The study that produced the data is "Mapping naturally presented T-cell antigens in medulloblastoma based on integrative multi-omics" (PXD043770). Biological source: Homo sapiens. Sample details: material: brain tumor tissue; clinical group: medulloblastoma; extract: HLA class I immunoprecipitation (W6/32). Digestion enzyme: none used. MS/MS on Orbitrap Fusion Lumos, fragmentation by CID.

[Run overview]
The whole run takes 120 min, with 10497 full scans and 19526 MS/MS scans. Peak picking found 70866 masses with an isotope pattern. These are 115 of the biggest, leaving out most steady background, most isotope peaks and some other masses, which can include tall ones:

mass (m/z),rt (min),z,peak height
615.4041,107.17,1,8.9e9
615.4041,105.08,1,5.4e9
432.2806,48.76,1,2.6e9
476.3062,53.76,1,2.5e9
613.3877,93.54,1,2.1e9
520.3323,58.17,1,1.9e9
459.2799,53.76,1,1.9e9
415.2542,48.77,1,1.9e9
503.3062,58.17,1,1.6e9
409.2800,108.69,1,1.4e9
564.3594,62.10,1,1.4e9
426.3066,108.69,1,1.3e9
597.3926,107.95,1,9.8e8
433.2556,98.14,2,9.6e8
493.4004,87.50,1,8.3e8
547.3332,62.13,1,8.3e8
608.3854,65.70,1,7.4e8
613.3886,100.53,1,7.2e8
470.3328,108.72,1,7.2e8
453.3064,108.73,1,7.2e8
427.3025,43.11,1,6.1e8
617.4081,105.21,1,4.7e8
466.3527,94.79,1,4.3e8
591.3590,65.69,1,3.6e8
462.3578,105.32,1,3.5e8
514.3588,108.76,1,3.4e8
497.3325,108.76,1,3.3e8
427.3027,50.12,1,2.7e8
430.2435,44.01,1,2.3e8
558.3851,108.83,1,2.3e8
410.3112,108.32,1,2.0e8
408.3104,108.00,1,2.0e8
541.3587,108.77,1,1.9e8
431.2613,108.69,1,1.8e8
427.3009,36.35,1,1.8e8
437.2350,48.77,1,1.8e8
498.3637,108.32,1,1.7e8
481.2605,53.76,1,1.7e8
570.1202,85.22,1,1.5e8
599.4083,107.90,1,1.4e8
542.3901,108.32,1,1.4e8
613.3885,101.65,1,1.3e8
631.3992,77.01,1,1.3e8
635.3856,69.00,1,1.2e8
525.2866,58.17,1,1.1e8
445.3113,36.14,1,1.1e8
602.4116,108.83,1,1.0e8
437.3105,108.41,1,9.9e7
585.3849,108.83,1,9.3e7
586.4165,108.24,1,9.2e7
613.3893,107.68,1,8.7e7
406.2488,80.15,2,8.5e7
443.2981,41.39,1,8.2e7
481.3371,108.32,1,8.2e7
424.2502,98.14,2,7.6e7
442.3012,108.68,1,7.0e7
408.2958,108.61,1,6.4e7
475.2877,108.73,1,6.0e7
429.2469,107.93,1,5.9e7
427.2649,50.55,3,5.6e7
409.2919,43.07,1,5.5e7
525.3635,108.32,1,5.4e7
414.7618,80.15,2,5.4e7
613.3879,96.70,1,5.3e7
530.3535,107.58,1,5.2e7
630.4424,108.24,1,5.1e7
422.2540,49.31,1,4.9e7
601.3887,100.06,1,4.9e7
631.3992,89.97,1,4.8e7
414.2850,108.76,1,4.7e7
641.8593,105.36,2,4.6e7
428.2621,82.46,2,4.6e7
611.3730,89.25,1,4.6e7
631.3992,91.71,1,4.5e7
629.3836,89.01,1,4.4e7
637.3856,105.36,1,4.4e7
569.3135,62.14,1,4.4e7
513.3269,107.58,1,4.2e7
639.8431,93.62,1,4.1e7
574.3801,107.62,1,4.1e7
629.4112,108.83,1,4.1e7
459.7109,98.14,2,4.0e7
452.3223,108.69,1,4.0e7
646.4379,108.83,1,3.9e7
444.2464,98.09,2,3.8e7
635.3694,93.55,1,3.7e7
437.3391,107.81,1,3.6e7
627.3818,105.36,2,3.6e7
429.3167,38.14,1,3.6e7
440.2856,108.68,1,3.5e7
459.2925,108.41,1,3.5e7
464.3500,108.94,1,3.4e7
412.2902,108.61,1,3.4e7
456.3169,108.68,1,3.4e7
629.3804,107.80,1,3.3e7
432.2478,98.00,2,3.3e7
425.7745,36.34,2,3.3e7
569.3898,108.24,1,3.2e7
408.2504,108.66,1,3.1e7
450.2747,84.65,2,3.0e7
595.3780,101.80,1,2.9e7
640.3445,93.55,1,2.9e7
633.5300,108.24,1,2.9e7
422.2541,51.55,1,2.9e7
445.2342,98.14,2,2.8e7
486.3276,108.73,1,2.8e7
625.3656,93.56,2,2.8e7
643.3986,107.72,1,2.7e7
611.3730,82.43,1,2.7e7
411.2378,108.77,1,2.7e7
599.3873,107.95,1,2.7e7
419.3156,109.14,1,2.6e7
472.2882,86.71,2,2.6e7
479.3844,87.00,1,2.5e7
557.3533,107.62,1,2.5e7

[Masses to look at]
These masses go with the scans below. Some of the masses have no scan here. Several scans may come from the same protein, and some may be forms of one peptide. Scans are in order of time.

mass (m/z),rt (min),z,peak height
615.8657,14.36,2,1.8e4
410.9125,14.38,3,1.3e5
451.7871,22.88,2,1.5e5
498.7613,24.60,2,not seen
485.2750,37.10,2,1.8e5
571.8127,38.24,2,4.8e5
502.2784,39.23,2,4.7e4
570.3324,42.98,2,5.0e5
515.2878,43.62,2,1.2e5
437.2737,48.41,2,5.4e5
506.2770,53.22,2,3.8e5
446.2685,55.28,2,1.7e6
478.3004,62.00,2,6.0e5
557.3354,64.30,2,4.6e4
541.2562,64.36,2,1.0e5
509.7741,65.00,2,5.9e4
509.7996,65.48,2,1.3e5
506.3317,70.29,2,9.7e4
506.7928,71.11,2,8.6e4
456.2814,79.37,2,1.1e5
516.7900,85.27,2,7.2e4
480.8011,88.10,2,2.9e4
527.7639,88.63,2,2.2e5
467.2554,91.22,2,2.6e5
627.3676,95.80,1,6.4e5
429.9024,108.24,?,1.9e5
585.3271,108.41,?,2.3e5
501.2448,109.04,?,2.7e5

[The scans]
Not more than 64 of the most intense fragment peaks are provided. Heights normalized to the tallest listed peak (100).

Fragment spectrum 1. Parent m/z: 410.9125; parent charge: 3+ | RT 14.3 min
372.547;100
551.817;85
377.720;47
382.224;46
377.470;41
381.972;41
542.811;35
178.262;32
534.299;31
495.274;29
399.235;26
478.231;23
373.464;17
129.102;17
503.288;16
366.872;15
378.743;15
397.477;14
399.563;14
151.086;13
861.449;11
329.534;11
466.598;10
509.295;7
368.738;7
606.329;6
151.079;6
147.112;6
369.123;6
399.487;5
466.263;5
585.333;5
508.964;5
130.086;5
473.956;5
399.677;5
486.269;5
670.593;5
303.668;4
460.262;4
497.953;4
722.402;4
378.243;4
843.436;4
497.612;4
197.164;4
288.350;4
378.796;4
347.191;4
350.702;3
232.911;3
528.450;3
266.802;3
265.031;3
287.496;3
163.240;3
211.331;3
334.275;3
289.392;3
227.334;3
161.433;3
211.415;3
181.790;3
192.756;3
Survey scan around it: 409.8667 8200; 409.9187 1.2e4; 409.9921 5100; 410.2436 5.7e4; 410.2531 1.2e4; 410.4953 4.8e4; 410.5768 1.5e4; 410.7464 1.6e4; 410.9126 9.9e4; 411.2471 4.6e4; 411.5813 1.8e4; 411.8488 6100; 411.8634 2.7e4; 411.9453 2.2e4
Marked peaks:
m/z 147.112: y1 +K
m/z 347.191: y3 +AE
m/z 478.231: y4 +M
m/z 606.329: y5 +K
m/z 303.668: y5^2
m/z 861.449: y8 +SPA
m/z 495.274: y9^2 +K
m/z 551.817: y10^2 +I
m/z 542.811: b10^2
m/z 129.102: y1-18
m/z 130.086: y1-17
m/z 843.436: y8-18
m/z 486.269: y9-18^2
m/z 368.738: b7-17^2
m/z 534.299: b10-17^2
Candidate peptides:
- KIKSPAKMAEK (prob. 99%)

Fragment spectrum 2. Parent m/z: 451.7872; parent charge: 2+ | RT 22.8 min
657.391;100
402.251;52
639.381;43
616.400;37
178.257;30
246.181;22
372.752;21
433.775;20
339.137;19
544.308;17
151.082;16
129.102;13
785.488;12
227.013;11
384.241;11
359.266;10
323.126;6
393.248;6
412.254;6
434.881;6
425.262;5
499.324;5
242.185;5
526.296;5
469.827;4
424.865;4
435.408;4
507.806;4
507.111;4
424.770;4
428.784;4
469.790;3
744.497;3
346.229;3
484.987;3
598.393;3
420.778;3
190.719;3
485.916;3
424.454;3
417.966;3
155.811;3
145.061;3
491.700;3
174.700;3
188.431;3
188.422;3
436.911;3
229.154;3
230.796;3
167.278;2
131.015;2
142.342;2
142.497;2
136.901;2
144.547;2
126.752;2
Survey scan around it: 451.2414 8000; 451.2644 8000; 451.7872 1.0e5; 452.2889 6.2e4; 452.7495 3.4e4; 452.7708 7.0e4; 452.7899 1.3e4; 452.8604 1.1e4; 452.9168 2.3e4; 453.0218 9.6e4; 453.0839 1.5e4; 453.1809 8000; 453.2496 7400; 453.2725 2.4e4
Marked peaks:
m/z 246.181: y2 +KV
m/z 359.266: y3 +I
m/z 616.400: y6 +GTV
m/z 744.497: y7 +K
m/z 372.752: y7^2
m/z 544.308: b6
m/z 657.391: b7 +I
m/z 785.488: b8 +K
m/z 393.248: b8^2
m/z 229.154: y2-17
m/z 598.393: y6-18
m/z 526.296: b6-18
m/z 639.381: b7-18
m/z 384.241: b8-18^2
m/z 242.185: int(IK)
Candidate peptides:
- GTKGTVIKV (prob. 98%)

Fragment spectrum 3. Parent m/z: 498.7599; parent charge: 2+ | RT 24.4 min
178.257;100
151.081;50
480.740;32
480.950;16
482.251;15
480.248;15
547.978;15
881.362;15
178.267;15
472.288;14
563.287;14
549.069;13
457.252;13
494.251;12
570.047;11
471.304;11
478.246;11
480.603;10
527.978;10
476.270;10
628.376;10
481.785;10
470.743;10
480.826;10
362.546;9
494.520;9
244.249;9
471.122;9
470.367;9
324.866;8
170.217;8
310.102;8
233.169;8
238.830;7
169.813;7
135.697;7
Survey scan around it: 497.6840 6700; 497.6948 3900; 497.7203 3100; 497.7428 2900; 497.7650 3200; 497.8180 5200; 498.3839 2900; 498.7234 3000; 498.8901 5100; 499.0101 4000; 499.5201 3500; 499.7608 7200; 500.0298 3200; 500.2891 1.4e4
Marked peaks: nothing assigned
Candidate peptides: unidentified

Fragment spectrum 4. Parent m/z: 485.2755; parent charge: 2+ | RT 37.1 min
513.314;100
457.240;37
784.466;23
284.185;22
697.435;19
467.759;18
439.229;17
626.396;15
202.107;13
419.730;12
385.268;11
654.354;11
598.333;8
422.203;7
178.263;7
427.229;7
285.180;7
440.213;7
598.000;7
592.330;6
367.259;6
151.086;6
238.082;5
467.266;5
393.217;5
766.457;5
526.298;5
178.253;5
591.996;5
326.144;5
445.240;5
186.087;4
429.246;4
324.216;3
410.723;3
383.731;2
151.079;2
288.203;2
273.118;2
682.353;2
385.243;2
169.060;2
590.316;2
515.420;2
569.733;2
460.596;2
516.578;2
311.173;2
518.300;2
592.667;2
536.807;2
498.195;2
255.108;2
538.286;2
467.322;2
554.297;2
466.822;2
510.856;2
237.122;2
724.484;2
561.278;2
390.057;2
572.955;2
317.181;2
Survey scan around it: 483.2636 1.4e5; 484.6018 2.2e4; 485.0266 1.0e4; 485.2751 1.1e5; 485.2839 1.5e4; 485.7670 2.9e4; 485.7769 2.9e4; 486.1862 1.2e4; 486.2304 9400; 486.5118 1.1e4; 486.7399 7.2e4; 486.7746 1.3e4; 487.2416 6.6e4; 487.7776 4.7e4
Marked peaks:
m/z 288.203: y2 +RL
m/z 513.314: y4 +PQ
m/z 626.396: y5 +L
m/z 697.435: y6 +A
m/z 784.466: y7 +S
m/z 186.087: b2 +GQ
m/z 273.118: b3 +S
m/z 457.240: b5 +AL
m/z 554.297: b6 +P
m/z 682.353: b7 +Q
m/z 419.730: b8^2 +R
m/z 766.457: y7-18
m/z 383.731: y7-18^2
m/z 169.060: b2-17
m/z 255.108: b3-18
m/z 326.144: b4-18
m/z 439.229: b5-18
m/z 440.213: b5-17
m/z 410.723: b8-18^2
m/z 429.246: a5
m/z 526.298: a6
m/z 654.354: a7
Candidate peptides:
- GQSALPQRL (prob. 99%)

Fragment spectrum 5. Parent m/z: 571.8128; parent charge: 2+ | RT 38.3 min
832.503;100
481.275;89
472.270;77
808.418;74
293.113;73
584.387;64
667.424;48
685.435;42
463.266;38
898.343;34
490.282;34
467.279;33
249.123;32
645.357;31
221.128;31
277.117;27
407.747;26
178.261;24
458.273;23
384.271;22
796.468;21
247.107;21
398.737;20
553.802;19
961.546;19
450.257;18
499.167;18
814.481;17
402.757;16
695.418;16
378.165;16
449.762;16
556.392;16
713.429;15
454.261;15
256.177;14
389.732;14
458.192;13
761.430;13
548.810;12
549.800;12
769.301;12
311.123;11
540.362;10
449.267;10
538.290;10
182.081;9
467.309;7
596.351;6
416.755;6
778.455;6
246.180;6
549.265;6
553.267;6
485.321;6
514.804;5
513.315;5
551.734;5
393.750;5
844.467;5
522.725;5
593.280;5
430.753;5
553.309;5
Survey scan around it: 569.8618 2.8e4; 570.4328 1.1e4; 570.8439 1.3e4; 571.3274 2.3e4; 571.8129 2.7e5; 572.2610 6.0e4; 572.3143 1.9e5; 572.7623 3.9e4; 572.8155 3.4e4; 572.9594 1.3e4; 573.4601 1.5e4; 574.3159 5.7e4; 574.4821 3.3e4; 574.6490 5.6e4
Marked peaks:
m/z 182.081: y1 +Y
m/z 311.123: y2 +E
m/z 458.192: y3 +F
m/z 256.177: b2 +RV
m/z 384.271: b3 +K
m/z 485.321: b4 +T
m/z 584.387: b5 +V
m/z 685.435: b6 +T
m/z 832.503: b7 +F
m/z 416.755: b7^2
m/z 961.546: b8 +E
m/z 481.275: b8^2
m/z 293.113: y2-18
m/z 467.309: b4-18
m/z 667.424: b6-18
m/z 407.747: b7-18^2
m/z 472.270: b8-18^2
m/z 556.392: a5
m/z 221.128: int(TF-28)
m/z 249.123: int(TF)
m/z 277.117: int(FE)
m/z 378.165: int(TFE)
Candidate peptides:
- RVKTVTFEY (prob. 99%)

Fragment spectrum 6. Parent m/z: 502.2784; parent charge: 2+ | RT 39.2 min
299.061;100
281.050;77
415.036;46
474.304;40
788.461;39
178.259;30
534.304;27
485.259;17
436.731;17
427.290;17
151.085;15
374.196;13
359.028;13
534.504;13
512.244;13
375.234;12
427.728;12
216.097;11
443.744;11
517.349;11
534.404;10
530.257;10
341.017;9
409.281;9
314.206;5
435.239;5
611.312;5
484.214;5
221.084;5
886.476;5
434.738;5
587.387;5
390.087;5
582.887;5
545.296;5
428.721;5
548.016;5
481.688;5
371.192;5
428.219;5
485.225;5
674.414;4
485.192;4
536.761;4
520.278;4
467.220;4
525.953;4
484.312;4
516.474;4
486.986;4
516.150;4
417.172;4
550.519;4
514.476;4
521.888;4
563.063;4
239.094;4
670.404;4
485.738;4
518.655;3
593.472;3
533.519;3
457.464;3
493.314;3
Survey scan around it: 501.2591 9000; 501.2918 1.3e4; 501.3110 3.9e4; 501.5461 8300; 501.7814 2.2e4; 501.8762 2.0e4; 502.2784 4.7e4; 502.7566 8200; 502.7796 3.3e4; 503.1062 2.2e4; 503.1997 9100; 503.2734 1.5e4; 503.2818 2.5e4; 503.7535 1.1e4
Marked peaks:
m/z 375.234: y3 +SRI
m/z 474.304: y4 +V
m/z 587.387: y5 +I
m/z 674.414: y6 +S
m/z 788.461: y7 +N
m/z 216.097: b2 +SQ
m/z 417.172: b4 +NS
m/z 530.257: b5 +I
m/z 436.731: b8^2 +VSR
m/z 512.244: b5-18
m/z 611.312: b6-18
m/z 427.728: b8-18^2
m/z 428.219: b8-17^2
m/z 428.721: b8-17^2 M+1
Candidate peptides:
- SQNSIVSRI (prob. 99%)

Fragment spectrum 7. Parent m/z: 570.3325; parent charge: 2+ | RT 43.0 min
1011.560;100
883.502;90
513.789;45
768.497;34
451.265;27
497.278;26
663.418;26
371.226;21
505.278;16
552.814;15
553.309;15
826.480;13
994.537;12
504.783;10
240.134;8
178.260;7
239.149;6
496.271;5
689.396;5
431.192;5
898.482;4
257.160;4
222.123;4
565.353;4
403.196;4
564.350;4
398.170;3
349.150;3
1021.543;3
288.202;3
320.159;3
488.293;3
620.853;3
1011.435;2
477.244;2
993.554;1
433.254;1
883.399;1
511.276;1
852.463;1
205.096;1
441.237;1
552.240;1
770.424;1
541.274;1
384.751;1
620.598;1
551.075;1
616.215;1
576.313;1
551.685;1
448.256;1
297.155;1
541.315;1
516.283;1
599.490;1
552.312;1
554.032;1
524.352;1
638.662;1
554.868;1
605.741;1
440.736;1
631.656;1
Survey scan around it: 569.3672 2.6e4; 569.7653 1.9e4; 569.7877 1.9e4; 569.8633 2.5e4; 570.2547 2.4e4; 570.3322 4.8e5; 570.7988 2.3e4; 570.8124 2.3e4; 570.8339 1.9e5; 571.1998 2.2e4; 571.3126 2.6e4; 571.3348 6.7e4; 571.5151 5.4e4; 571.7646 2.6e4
Marked peaks:
m/z 288.202: y2 +RI
m/z 451.265: y3 +Y
m/z 564.350: y4 +I
m/z 663.418: y5 +V
m/z 826.480: y6 +Y
m/z 883.502: y7 +G
m/z 1011.560: y8 +Q
m/z 257.160: b2 +KQ
m/z 477.244: b4 +GY
m/z 576.313: b5 +V
m/z 689.396: b6 +I
m/z 852.463: b7 +Y
m/z 504.783: b8^2 +R
m/z 433.254: y3-18
m/z 994.537: y8-17
m/z 239.149: b2-18
m/z 240.134: b2-17
m/z 297.155: b3-17
m/z 496.271: b8-17^2
m/z 320.159: int(GYV)
m/z 349.150: int(QGY)
Candidate peptides:
- KQGYVIYRI (prob. 99%)

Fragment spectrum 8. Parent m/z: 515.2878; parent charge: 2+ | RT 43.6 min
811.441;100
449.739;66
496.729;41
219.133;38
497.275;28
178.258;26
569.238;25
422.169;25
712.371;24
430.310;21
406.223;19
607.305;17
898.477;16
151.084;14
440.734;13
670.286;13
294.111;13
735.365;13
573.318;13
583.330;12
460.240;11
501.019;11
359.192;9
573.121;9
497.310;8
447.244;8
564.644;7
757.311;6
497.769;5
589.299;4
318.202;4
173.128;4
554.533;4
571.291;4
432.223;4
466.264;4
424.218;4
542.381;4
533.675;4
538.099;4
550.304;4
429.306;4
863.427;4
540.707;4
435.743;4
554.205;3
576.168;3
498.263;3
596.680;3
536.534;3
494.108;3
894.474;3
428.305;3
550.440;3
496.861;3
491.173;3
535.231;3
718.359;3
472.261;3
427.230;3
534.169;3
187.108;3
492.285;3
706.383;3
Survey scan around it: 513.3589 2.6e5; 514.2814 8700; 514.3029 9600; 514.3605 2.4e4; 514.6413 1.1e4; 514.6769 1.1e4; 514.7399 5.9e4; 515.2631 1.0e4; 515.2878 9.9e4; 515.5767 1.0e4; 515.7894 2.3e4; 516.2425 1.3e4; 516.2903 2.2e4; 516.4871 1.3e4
Marked peaks:
m/z 219.133: y2 +SI
m/z 318.202: y3 +V
m/z 447.244: y4 +E
m/z 583.330: b5
m/z 712.371: b6 +E
m/z 811.441: b7 +V
m/z 406.223: b7^2
m/z 898.477: b8 +S
m/z 449.739: b8^2
m/z 440.734: b8-18^2
m/z 187.108: int(VS)
m/z 427.230: int(QGQI)
Candidate peptides:
- RQGQIEVSI (prob. 98%)
Probably co-isolated: ASLSTFQQM[Oxidation] (2+), giving y2 294.111, b4 359.192, y3 422.169, b5 460.240, y4 569.238, b6 607.305, y5 670.286, b7 735.365, b8 863.427

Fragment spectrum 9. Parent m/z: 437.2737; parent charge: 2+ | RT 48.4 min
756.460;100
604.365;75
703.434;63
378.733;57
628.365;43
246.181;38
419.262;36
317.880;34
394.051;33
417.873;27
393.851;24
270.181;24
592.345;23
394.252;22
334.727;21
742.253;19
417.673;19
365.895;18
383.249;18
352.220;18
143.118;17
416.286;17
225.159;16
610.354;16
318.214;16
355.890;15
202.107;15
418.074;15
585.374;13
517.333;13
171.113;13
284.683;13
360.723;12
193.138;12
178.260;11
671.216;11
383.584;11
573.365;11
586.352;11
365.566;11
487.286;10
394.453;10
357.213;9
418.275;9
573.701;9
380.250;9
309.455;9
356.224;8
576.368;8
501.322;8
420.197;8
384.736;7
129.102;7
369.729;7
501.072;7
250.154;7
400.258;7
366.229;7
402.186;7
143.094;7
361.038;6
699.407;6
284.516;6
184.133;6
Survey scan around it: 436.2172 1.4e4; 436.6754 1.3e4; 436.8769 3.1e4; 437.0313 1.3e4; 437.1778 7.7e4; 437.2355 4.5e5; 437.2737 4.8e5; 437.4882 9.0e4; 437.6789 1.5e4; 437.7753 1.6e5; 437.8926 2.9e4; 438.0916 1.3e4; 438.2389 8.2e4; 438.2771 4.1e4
Marked peaks:
m/z 246.181: y2 +KV
m/z 416.286: y4 +GL
m/z 517.333: y5 +T
m/z 604.365: y6 +S
m/z 703.434: y7 +V
m/z 352.220: y7^2
m/z 171.113: b2 +GL
m/z 270.181: b3 +V
m/z 357.213: b4 +S
m/z 628.365: b7 +TGL
m/z 756.460: b8 +K
m/z 378.733: b8^2
m/z 586.352: y6-18
m/z 610.354: b7-18
m/z 369.729: b8-18^2
m/z 143.118: a2
m/z 400.258: int(TGLK)
Candidate peptides:
- GLVSTGLKV (prob. 99%)

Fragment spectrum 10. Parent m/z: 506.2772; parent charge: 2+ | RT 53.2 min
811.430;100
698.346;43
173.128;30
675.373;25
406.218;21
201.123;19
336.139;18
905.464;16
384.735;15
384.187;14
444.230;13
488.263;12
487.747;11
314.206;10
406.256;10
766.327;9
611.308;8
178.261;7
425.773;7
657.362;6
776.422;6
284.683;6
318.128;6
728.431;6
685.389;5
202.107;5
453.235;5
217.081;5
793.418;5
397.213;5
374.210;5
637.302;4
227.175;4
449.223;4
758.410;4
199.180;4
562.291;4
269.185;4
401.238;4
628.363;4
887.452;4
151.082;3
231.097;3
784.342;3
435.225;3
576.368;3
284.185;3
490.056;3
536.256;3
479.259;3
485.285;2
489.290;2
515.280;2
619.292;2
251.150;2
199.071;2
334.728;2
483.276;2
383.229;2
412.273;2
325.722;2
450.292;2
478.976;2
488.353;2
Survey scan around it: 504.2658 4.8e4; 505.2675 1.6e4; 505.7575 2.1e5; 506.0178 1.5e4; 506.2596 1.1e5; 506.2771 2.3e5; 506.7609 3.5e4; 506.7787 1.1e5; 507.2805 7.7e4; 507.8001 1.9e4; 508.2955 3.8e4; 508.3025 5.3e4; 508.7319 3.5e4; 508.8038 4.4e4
Marked peaks:
m/z 384.187: y3 +HEV
m/z 611.308: y5 +NI
m/z 698.346: y6 +S
m/z 811.430: y7 +L
m/z 406.218: y7^2
m/z 201.123: b2 +SI
m/z 314.206: b3 +L
m/z 401.238: b4 +S
m/z 515.280: b5 +N
m/z 628.363: b6 +I
m/z 479.259: y4-18
m/z 793.418: y7-18
m/z 397.213: y7-18^2
m/z 383.229: b4-18
m/z 374.210: b7-18^2
m/z 173.128: a2
m/z 251.150: int(IH)
Candidate peptides:
- SILSNIHEV (prob. 99%)
Probably co-isolated: LLM[Oxidation]TSLTES (2+), giving b2 227.175, y3 336.139, y4 449.223, y5 536.256, b5 562.291, y6 637.302, b6 675.373, b7 776.422, y7 784.342, b8 905.464

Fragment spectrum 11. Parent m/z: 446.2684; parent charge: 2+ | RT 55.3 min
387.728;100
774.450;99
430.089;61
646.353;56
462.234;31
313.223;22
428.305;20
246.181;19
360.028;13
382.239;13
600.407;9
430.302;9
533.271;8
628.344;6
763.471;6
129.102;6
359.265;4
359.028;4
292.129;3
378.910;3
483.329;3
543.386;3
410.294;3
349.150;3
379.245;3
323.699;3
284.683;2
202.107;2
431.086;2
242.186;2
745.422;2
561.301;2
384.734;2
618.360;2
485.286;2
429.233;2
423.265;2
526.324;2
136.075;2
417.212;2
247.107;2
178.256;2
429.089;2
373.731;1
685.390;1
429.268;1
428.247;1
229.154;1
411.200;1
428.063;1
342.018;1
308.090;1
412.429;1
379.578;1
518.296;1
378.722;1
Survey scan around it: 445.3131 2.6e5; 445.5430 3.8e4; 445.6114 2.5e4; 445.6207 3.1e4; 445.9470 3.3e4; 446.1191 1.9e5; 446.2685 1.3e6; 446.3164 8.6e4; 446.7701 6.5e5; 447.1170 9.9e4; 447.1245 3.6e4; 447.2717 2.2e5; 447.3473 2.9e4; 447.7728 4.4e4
Marked peaks:
m/z 246.181: y2 +KV
m/z 359.265: y3 +L
m/z 430.302: y4 +A
m/z 543.386: y5 +L
m/z 600.407: y6 +G
m/z 763.471: y7 +Y
m/z 382.239: y7^2
m/z 292.129: b3 +GAY
m/z 349.150: b4 +G
m/z 462.234: b5 +L
m/z 533.271: b6 +A
m/z 646.353: b7 +L
m/z 774.450: b8 +K
m/z 387.728: b8^2
m/z 229.154: y2-17
m/z 628.344: b7-18
m/z 378.722: b8-18^2
m/z 618.360: a7
m/z 242.186: int(LK)
m/z 313.223: int(ALK)
m/z 136.075: immonium Y
Candidate peptides:
- GAYGLALKV (prob. 99%)

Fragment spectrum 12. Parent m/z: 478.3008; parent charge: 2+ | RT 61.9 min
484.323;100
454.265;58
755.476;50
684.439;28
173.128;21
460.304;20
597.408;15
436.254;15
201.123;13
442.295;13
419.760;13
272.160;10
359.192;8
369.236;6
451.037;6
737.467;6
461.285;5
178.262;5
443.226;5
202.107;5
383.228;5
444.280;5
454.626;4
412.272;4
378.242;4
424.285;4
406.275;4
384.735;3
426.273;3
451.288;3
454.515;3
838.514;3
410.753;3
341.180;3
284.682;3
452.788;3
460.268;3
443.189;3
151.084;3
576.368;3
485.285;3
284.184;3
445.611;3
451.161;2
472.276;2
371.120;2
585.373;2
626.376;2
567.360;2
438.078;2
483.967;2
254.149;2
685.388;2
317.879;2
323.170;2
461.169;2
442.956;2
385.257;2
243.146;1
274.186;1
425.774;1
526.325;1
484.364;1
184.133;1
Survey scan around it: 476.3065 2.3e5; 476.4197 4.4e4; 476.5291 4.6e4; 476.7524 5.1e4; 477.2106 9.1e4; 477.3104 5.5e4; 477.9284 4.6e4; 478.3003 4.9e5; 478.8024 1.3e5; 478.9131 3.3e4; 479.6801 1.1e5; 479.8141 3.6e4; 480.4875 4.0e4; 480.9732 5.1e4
Marked peaks:
m/z 274.186: y2 +RV
m/z 484.323: y4 +PL
m/z 597.408: y5 +L
m/z 684.439: y6 +S
m/z 755.476: y7 +A
m/z 378.242: y7^2
m/z 201.123: b2 +SL
m/z 272.160: b3 +A
m/z 359.192: b4 +S
m/z 472.276: b5 +L
m/z 838.514: b8 +PLR
m/z 419.760: b8^2
m/z 737.467: y7-18
m/z 369.236: y7-18^2
m/z 425.774: y8-18^2
m/z 426.273: y8-17^2
m/z 254.149: b3-18
m/z 341.180: b4-18
m/z 454.265: b5-18
m/z 410.753: b8-18^2
m/z 173.128: a2
m/z 444.280: a5
Candidate peptides:
- SLASLPLRV (prob. 99%)

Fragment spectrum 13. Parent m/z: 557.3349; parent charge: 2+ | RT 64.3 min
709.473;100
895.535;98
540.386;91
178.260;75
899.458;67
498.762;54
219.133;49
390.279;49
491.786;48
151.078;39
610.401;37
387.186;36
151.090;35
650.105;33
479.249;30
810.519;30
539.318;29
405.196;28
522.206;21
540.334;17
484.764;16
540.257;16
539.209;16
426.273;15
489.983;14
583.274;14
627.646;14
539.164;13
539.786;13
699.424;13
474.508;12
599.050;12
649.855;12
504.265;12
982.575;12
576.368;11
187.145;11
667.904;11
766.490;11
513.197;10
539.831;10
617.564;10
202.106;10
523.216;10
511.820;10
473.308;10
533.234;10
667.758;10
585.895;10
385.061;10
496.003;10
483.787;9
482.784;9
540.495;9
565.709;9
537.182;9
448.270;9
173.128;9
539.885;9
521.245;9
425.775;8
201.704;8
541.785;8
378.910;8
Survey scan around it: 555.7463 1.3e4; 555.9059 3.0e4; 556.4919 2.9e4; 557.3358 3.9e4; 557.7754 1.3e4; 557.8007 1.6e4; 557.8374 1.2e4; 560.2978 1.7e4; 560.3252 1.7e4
Marked peaks:
m/z 219.133: y2 +SL
m/z 405.196: y4 +GE
m/z 504.265: y5 +V
m/z 610.401: b5
m/z 709.473: b6 +V
m/z 766.490: b7 +G
m/z 895.535: b8 +E
m/z 448.270: b8^2
m/z 982.575: b9 +S
m/z 491.786: b9^2
m/z 387.186: y4-18
m/z 482.784: b9-18^2
Candidate peptides:
- RLINLVGESL (prob. 99%)

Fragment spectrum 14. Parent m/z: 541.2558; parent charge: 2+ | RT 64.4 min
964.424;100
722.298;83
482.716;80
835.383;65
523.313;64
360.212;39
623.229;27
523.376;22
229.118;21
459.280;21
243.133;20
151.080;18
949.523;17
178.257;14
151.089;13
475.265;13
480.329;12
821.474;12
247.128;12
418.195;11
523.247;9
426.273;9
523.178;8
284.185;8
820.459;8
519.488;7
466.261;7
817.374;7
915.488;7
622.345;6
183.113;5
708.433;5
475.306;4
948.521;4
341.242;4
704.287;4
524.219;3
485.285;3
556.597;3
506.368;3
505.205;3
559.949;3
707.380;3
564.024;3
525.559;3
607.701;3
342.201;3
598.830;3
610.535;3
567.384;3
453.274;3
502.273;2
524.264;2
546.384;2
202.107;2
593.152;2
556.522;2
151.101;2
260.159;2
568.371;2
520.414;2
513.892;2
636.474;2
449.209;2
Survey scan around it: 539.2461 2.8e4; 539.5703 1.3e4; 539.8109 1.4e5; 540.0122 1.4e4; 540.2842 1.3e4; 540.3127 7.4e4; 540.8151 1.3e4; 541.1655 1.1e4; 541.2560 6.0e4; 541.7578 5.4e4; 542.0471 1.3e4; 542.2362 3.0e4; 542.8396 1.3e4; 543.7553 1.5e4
Marked peaks:
m/z 247.128: y2 +EV
m/z 360.212: y3 +L
m/z 459.280: y4 +V
m/z 622.345: y5 +Y
m/z 623.229: b5
m/z 722.298: b6 +V
m/z 835.383: b7 +L
m/z 964.424: b8 +E
m/z 229.118: y2-18
m/z 342.201: y3-18
m/z 704.287: b6-18
m/z 817.374: b7-18
m/z 243.133: int(LE)
Candidate peptides:
- TQDDYVLEV (prob. 99%)

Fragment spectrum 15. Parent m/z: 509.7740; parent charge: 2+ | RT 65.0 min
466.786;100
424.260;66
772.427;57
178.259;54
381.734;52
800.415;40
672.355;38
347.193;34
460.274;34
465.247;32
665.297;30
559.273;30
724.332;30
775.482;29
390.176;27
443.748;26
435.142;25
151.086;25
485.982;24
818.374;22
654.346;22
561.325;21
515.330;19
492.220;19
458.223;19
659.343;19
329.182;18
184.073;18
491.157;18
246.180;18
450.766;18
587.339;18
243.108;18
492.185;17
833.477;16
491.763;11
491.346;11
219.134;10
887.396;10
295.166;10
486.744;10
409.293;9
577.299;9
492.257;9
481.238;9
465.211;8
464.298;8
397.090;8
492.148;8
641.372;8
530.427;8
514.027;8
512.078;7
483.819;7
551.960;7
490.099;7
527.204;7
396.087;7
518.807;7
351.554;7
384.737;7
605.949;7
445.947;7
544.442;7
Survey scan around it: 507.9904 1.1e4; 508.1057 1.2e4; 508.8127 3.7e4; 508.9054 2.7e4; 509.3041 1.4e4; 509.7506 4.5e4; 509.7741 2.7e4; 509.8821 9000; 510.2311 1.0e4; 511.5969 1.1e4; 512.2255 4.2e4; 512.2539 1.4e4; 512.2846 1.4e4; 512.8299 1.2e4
Marked peaks:
m/z 219.134: y2 +LS
m/z 347.193: y3 +Q
m/z 460.274: y4 +L
m/z 561.325: y5 +T
m/z 458.223: b4
m/z 559.273: b5 +T
m/z 672.355: b6 +L
m/z 800.415: b7 +Q
m/z 654.346: b6-18
m/z 329.182: a3
Candidate peptides:
- DLQTTLQLS (prob. 75%)
- SLQETIQSL (prob. 10%)

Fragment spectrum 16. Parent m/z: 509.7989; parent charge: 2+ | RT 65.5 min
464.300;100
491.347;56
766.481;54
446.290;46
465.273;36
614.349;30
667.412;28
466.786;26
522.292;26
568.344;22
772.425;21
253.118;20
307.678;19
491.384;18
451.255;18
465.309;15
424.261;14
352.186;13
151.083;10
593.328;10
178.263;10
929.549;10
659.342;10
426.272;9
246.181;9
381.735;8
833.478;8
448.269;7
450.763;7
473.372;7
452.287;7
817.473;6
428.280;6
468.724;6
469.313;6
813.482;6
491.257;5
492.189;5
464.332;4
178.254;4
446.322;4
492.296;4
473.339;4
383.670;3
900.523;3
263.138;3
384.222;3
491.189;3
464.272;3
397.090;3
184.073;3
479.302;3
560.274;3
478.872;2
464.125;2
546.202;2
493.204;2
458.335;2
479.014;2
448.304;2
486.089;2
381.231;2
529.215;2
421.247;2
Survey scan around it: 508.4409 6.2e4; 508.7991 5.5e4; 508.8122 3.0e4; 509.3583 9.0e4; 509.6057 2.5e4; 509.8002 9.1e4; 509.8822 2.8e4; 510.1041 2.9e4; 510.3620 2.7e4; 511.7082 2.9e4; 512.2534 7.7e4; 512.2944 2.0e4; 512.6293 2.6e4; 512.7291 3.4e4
Marked peaks:
m/z 253.118: y2 +YA
m/z 352.186: y3 +V
m/z 451.255: y4 +V
m/z 522.292: y5 +A
m/z 593.328: y6 +A
m/z 426.272: b5
m/z 568.344: b7 +AA
m/z 667.412: b8 +V
m/z 766.481: b9 +V
m/z 929.549: b10 +Y
m/z 479.302: b6-18
Candidate peptides:
- VLAAAAAVVYA (prob. 99%)

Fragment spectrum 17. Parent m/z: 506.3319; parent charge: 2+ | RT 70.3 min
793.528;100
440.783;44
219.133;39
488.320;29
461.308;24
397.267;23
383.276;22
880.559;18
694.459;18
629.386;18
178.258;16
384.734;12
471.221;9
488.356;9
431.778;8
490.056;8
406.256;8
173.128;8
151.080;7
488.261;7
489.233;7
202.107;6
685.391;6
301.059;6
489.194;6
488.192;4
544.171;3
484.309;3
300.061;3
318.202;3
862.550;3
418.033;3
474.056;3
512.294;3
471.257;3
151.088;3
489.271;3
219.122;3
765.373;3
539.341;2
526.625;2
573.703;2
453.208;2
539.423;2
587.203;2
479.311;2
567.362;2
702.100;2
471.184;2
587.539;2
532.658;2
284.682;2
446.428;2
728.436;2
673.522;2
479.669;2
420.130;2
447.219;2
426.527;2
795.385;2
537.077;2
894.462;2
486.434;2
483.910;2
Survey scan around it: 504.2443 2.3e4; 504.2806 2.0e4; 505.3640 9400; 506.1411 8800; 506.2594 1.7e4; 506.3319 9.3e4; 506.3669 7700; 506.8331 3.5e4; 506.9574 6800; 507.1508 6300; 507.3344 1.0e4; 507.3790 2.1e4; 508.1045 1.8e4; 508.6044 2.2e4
Marked peaks:
m/z 219.133: y2 +SI
m/z 318.202: y3 +V
m/z 629.386: y6 +PTL
m/z 383.276: b3 +RLI
m/z 694.459: b6 +PTL
m/z 793.528: b7 +V
m/z 397.267: b7^2
m/z 880.559: b8 +S
m/z 440.783: b8^2
m/z 862.550: b8-18
m/z 431.778: b8-18^2
Candidate peptides:
- RLIPTLVSI (prob. 98%)

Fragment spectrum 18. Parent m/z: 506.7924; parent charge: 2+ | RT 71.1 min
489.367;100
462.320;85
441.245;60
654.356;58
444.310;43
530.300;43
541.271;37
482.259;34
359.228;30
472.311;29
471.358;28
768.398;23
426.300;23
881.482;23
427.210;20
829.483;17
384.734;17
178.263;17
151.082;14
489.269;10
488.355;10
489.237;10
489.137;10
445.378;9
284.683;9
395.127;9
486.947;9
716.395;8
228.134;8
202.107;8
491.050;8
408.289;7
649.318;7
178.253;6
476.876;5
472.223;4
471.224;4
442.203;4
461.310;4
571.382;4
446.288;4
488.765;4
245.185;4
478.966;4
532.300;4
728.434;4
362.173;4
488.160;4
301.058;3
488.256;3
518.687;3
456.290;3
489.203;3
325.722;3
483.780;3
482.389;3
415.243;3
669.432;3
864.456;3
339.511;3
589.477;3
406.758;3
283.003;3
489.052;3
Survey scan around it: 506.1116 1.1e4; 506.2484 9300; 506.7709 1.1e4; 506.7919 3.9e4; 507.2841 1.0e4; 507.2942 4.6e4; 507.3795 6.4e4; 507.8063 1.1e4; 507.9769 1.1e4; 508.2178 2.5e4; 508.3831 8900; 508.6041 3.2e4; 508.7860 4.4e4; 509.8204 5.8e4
Marked peaks:
m/z 245.185: y2 +LI
m/z 359.228: y3 +N
m/z 472.311: y4 +L
m/z 571.382: y5 +V
m/z 442.203: b4
m/z 541.271: b5 +V
m/z 654.356: b6 +L
m/z 768.398: b7 +N
m/z 881.482: b8 +L
m/z 864.456: b8-17
Candidate peptides:
- AQNQVLNLI (prob. 99%)

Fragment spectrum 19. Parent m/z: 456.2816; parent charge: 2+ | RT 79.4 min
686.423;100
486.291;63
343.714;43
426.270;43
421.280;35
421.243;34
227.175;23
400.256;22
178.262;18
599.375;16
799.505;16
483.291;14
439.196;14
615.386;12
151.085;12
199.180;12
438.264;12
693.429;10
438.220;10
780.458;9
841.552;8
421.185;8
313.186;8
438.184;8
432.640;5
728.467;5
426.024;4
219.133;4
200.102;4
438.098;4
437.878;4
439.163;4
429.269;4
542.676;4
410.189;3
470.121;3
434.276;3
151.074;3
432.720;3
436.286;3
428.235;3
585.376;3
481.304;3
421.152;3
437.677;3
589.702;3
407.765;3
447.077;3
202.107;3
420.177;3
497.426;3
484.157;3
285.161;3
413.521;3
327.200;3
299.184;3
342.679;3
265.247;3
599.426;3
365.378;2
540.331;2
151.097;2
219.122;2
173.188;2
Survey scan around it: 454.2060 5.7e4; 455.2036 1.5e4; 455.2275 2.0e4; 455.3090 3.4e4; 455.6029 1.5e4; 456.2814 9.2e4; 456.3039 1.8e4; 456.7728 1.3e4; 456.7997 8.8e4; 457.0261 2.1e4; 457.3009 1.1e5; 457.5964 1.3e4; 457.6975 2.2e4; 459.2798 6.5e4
Marked peaks:
m/z 219.133: y2 +SI
m/z 429.269: y4 +PL
m/z 486.291: y5 +G
m/z 599.375: y6 +L
m/z 200.102: b2 +AQ
m/z 313.186: b3 +I
m/z 426.270: b4 +L
m/z 483.291: b5 +G
m/z 693.429: b7 +PL
m/z 780.458: b8 +S
Candidate peptides:
- AQILGPLSI (prob. 99%)

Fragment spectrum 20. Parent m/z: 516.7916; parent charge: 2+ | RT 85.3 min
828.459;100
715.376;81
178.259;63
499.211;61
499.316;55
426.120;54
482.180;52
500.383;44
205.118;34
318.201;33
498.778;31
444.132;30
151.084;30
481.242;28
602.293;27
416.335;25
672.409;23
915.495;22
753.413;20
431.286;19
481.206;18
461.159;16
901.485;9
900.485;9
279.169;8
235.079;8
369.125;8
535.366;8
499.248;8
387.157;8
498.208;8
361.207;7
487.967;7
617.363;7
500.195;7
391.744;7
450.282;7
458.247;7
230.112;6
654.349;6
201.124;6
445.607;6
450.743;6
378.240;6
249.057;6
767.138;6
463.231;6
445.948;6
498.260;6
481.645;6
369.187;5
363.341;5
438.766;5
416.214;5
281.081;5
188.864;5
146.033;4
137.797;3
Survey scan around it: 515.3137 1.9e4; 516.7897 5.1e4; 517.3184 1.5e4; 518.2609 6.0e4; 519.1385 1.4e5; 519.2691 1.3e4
Marked peaks:
m/z 205.118: y2 +SV
m/z 318.201: y3 +I
m/z 431.286: y4 +I
m/z 617.363: y5 +W
m/z 416.214: b5
m/z 602.293: b6 +W
m/z 715.376: b7 +I
m/z 828.459: b8 +I
m/z 915.495: b9 +S
Candidate peptides:
- ALGSSWIISV (prob. 98%)

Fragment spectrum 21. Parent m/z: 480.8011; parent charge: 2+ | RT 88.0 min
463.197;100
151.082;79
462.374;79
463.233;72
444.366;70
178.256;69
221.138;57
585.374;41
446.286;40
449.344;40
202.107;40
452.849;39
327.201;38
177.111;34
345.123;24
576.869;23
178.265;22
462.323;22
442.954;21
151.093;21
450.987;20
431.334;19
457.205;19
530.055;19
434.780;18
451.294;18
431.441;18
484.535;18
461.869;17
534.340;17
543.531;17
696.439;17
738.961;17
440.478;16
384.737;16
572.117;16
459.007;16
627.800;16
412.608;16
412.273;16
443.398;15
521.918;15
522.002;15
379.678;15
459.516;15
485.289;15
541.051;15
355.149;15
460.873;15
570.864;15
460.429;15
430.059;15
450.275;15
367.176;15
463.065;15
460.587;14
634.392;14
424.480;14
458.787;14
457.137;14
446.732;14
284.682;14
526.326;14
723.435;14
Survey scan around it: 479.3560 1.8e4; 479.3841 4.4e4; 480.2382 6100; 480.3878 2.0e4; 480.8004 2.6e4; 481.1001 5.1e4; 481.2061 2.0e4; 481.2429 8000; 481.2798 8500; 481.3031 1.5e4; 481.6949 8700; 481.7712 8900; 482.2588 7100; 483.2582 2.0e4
Marked peaks: nothing assigned
Candidate peptides: none found

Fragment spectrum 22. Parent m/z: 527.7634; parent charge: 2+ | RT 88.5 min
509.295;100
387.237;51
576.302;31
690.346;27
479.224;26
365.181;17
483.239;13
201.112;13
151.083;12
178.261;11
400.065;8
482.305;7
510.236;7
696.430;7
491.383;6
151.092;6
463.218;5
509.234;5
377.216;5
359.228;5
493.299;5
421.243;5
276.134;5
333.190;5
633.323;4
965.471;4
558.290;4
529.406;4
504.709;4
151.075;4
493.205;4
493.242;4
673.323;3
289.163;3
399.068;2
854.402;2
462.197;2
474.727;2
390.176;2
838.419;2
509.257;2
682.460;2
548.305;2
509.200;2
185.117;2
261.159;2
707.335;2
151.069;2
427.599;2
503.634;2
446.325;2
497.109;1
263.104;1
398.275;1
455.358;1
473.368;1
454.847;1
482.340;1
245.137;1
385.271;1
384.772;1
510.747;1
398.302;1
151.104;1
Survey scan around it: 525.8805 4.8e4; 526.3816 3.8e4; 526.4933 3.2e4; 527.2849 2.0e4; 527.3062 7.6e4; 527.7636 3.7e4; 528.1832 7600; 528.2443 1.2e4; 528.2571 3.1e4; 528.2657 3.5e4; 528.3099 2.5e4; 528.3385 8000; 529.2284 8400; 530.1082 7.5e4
Marked peaks:
m/z 365.181: y3 +FQA
m/z 479.224: y4 +N
m/z 707.335: y6 +DL
m/z 854.402: y7 +F
m/z 463.218: b4
m/z 576.302: b5 +L
m/z 690.346: b6 +N
m/z 965.471: b8 +FQ
m/z 462.197: y4-17
m/z 558.290: b5-18
m/z 673.323: b6-17
m/z 548.305: a5
m/z 390.176: int(NFQ)
Candidate peptides:
- SLFDLNFQA (prob. 99%)

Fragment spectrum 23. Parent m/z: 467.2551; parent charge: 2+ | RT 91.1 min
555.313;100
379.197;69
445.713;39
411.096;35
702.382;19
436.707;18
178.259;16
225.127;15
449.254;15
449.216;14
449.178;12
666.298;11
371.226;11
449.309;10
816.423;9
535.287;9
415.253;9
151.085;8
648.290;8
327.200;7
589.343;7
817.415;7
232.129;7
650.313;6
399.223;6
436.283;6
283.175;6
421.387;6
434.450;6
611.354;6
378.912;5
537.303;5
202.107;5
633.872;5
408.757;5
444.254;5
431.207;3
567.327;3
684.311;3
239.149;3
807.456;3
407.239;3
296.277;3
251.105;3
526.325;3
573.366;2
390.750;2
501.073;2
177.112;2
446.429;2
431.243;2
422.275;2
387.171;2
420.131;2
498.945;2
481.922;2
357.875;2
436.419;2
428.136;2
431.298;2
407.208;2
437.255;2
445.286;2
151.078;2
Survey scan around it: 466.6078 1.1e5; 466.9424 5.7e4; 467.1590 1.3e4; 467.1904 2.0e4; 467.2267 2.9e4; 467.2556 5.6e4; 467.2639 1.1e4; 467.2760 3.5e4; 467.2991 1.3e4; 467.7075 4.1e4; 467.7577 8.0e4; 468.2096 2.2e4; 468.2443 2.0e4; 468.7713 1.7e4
Marked peaks:
m/z 232.129: y2 +NV
m/z 379.197: y3 +F
m/z 535.287: y5 +GV
m/z 650.313: y6 +D
m/z 399.223: b4
m/z 555.313: b6 +GV
m/z 702.382: b7 +F
m/z 816.423: b8 +N
m/z 537.303: b6-18
m/z 371.226: a4
Candidate peptides:
- GLLDGVFNV (prob. 99%)

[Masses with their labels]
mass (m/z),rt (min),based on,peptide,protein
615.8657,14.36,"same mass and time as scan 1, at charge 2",KIKSPAKMAEK,RGS5
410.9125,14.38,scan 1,KIKSPAKMAEK,RGS5
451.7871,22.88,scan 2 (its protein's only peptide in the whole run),GTKGTVIKV,MYO6 (rests on one peptide)
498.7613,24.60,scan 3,no label,-
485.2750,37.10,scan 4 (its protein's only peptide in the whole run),GQSALPQRL,EP400 (rests on one peptide)
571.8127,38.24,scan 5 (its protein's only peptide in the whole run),RVKTVTFEY,ALDH1L1 (rests on one peptide)
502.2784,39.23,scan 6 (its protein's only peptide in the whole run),SQNSIVSRI,SH3D19 (rests on one peptide)
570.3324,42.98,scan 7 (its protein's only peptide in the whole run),KQGYVIYRI,RPL15 (rests on one peptide)
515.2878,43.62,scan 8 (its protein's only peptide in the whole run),RQGQIEVSI,HIPK1 (or a close relative) (rests on one peptide)
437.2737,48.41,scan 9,GLVSTGLKV,EEF2
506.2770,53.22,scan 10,SILSNIHEV,ABCA1
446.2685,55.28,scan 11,GAYGLALKV,TNS2
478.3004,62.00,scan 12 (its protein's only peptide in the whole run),SLASLPLRV,CLPTM1 (rests on one peptide)
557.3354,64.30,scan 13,RLINLVGESL,BAG6
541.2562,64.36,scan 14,TQDDYVLEV,PTPRZ1 (or a close relative)
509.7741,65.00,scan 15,DLQTTLQLS (uncertain),-
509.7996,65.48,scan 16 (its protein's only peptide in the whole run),VLAAAAAVVYA,CNTFR (rests on one peptide)
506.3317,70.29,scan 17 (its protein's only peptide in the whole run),RLIPTLVSI,IPO9 (rests on one peptide)
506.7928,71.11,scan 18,AQNQVLNLI,RPA2
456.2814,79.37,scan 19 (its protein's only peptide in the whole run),AQILGPLSI,UBAC2 (rests on one peptide)
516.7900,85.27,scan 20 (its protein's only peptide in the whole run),ALGSSWIISV,PTK2 (rests on one peptide)
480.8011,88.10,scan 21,no label,-
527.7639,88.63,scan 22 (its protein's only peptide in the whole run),SLFDLNFQA,NQO1 (rests on one peptide)
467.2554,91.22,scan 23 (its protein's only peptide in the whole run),GLLDGVFNV,CARNS1 (rests on one peptide)
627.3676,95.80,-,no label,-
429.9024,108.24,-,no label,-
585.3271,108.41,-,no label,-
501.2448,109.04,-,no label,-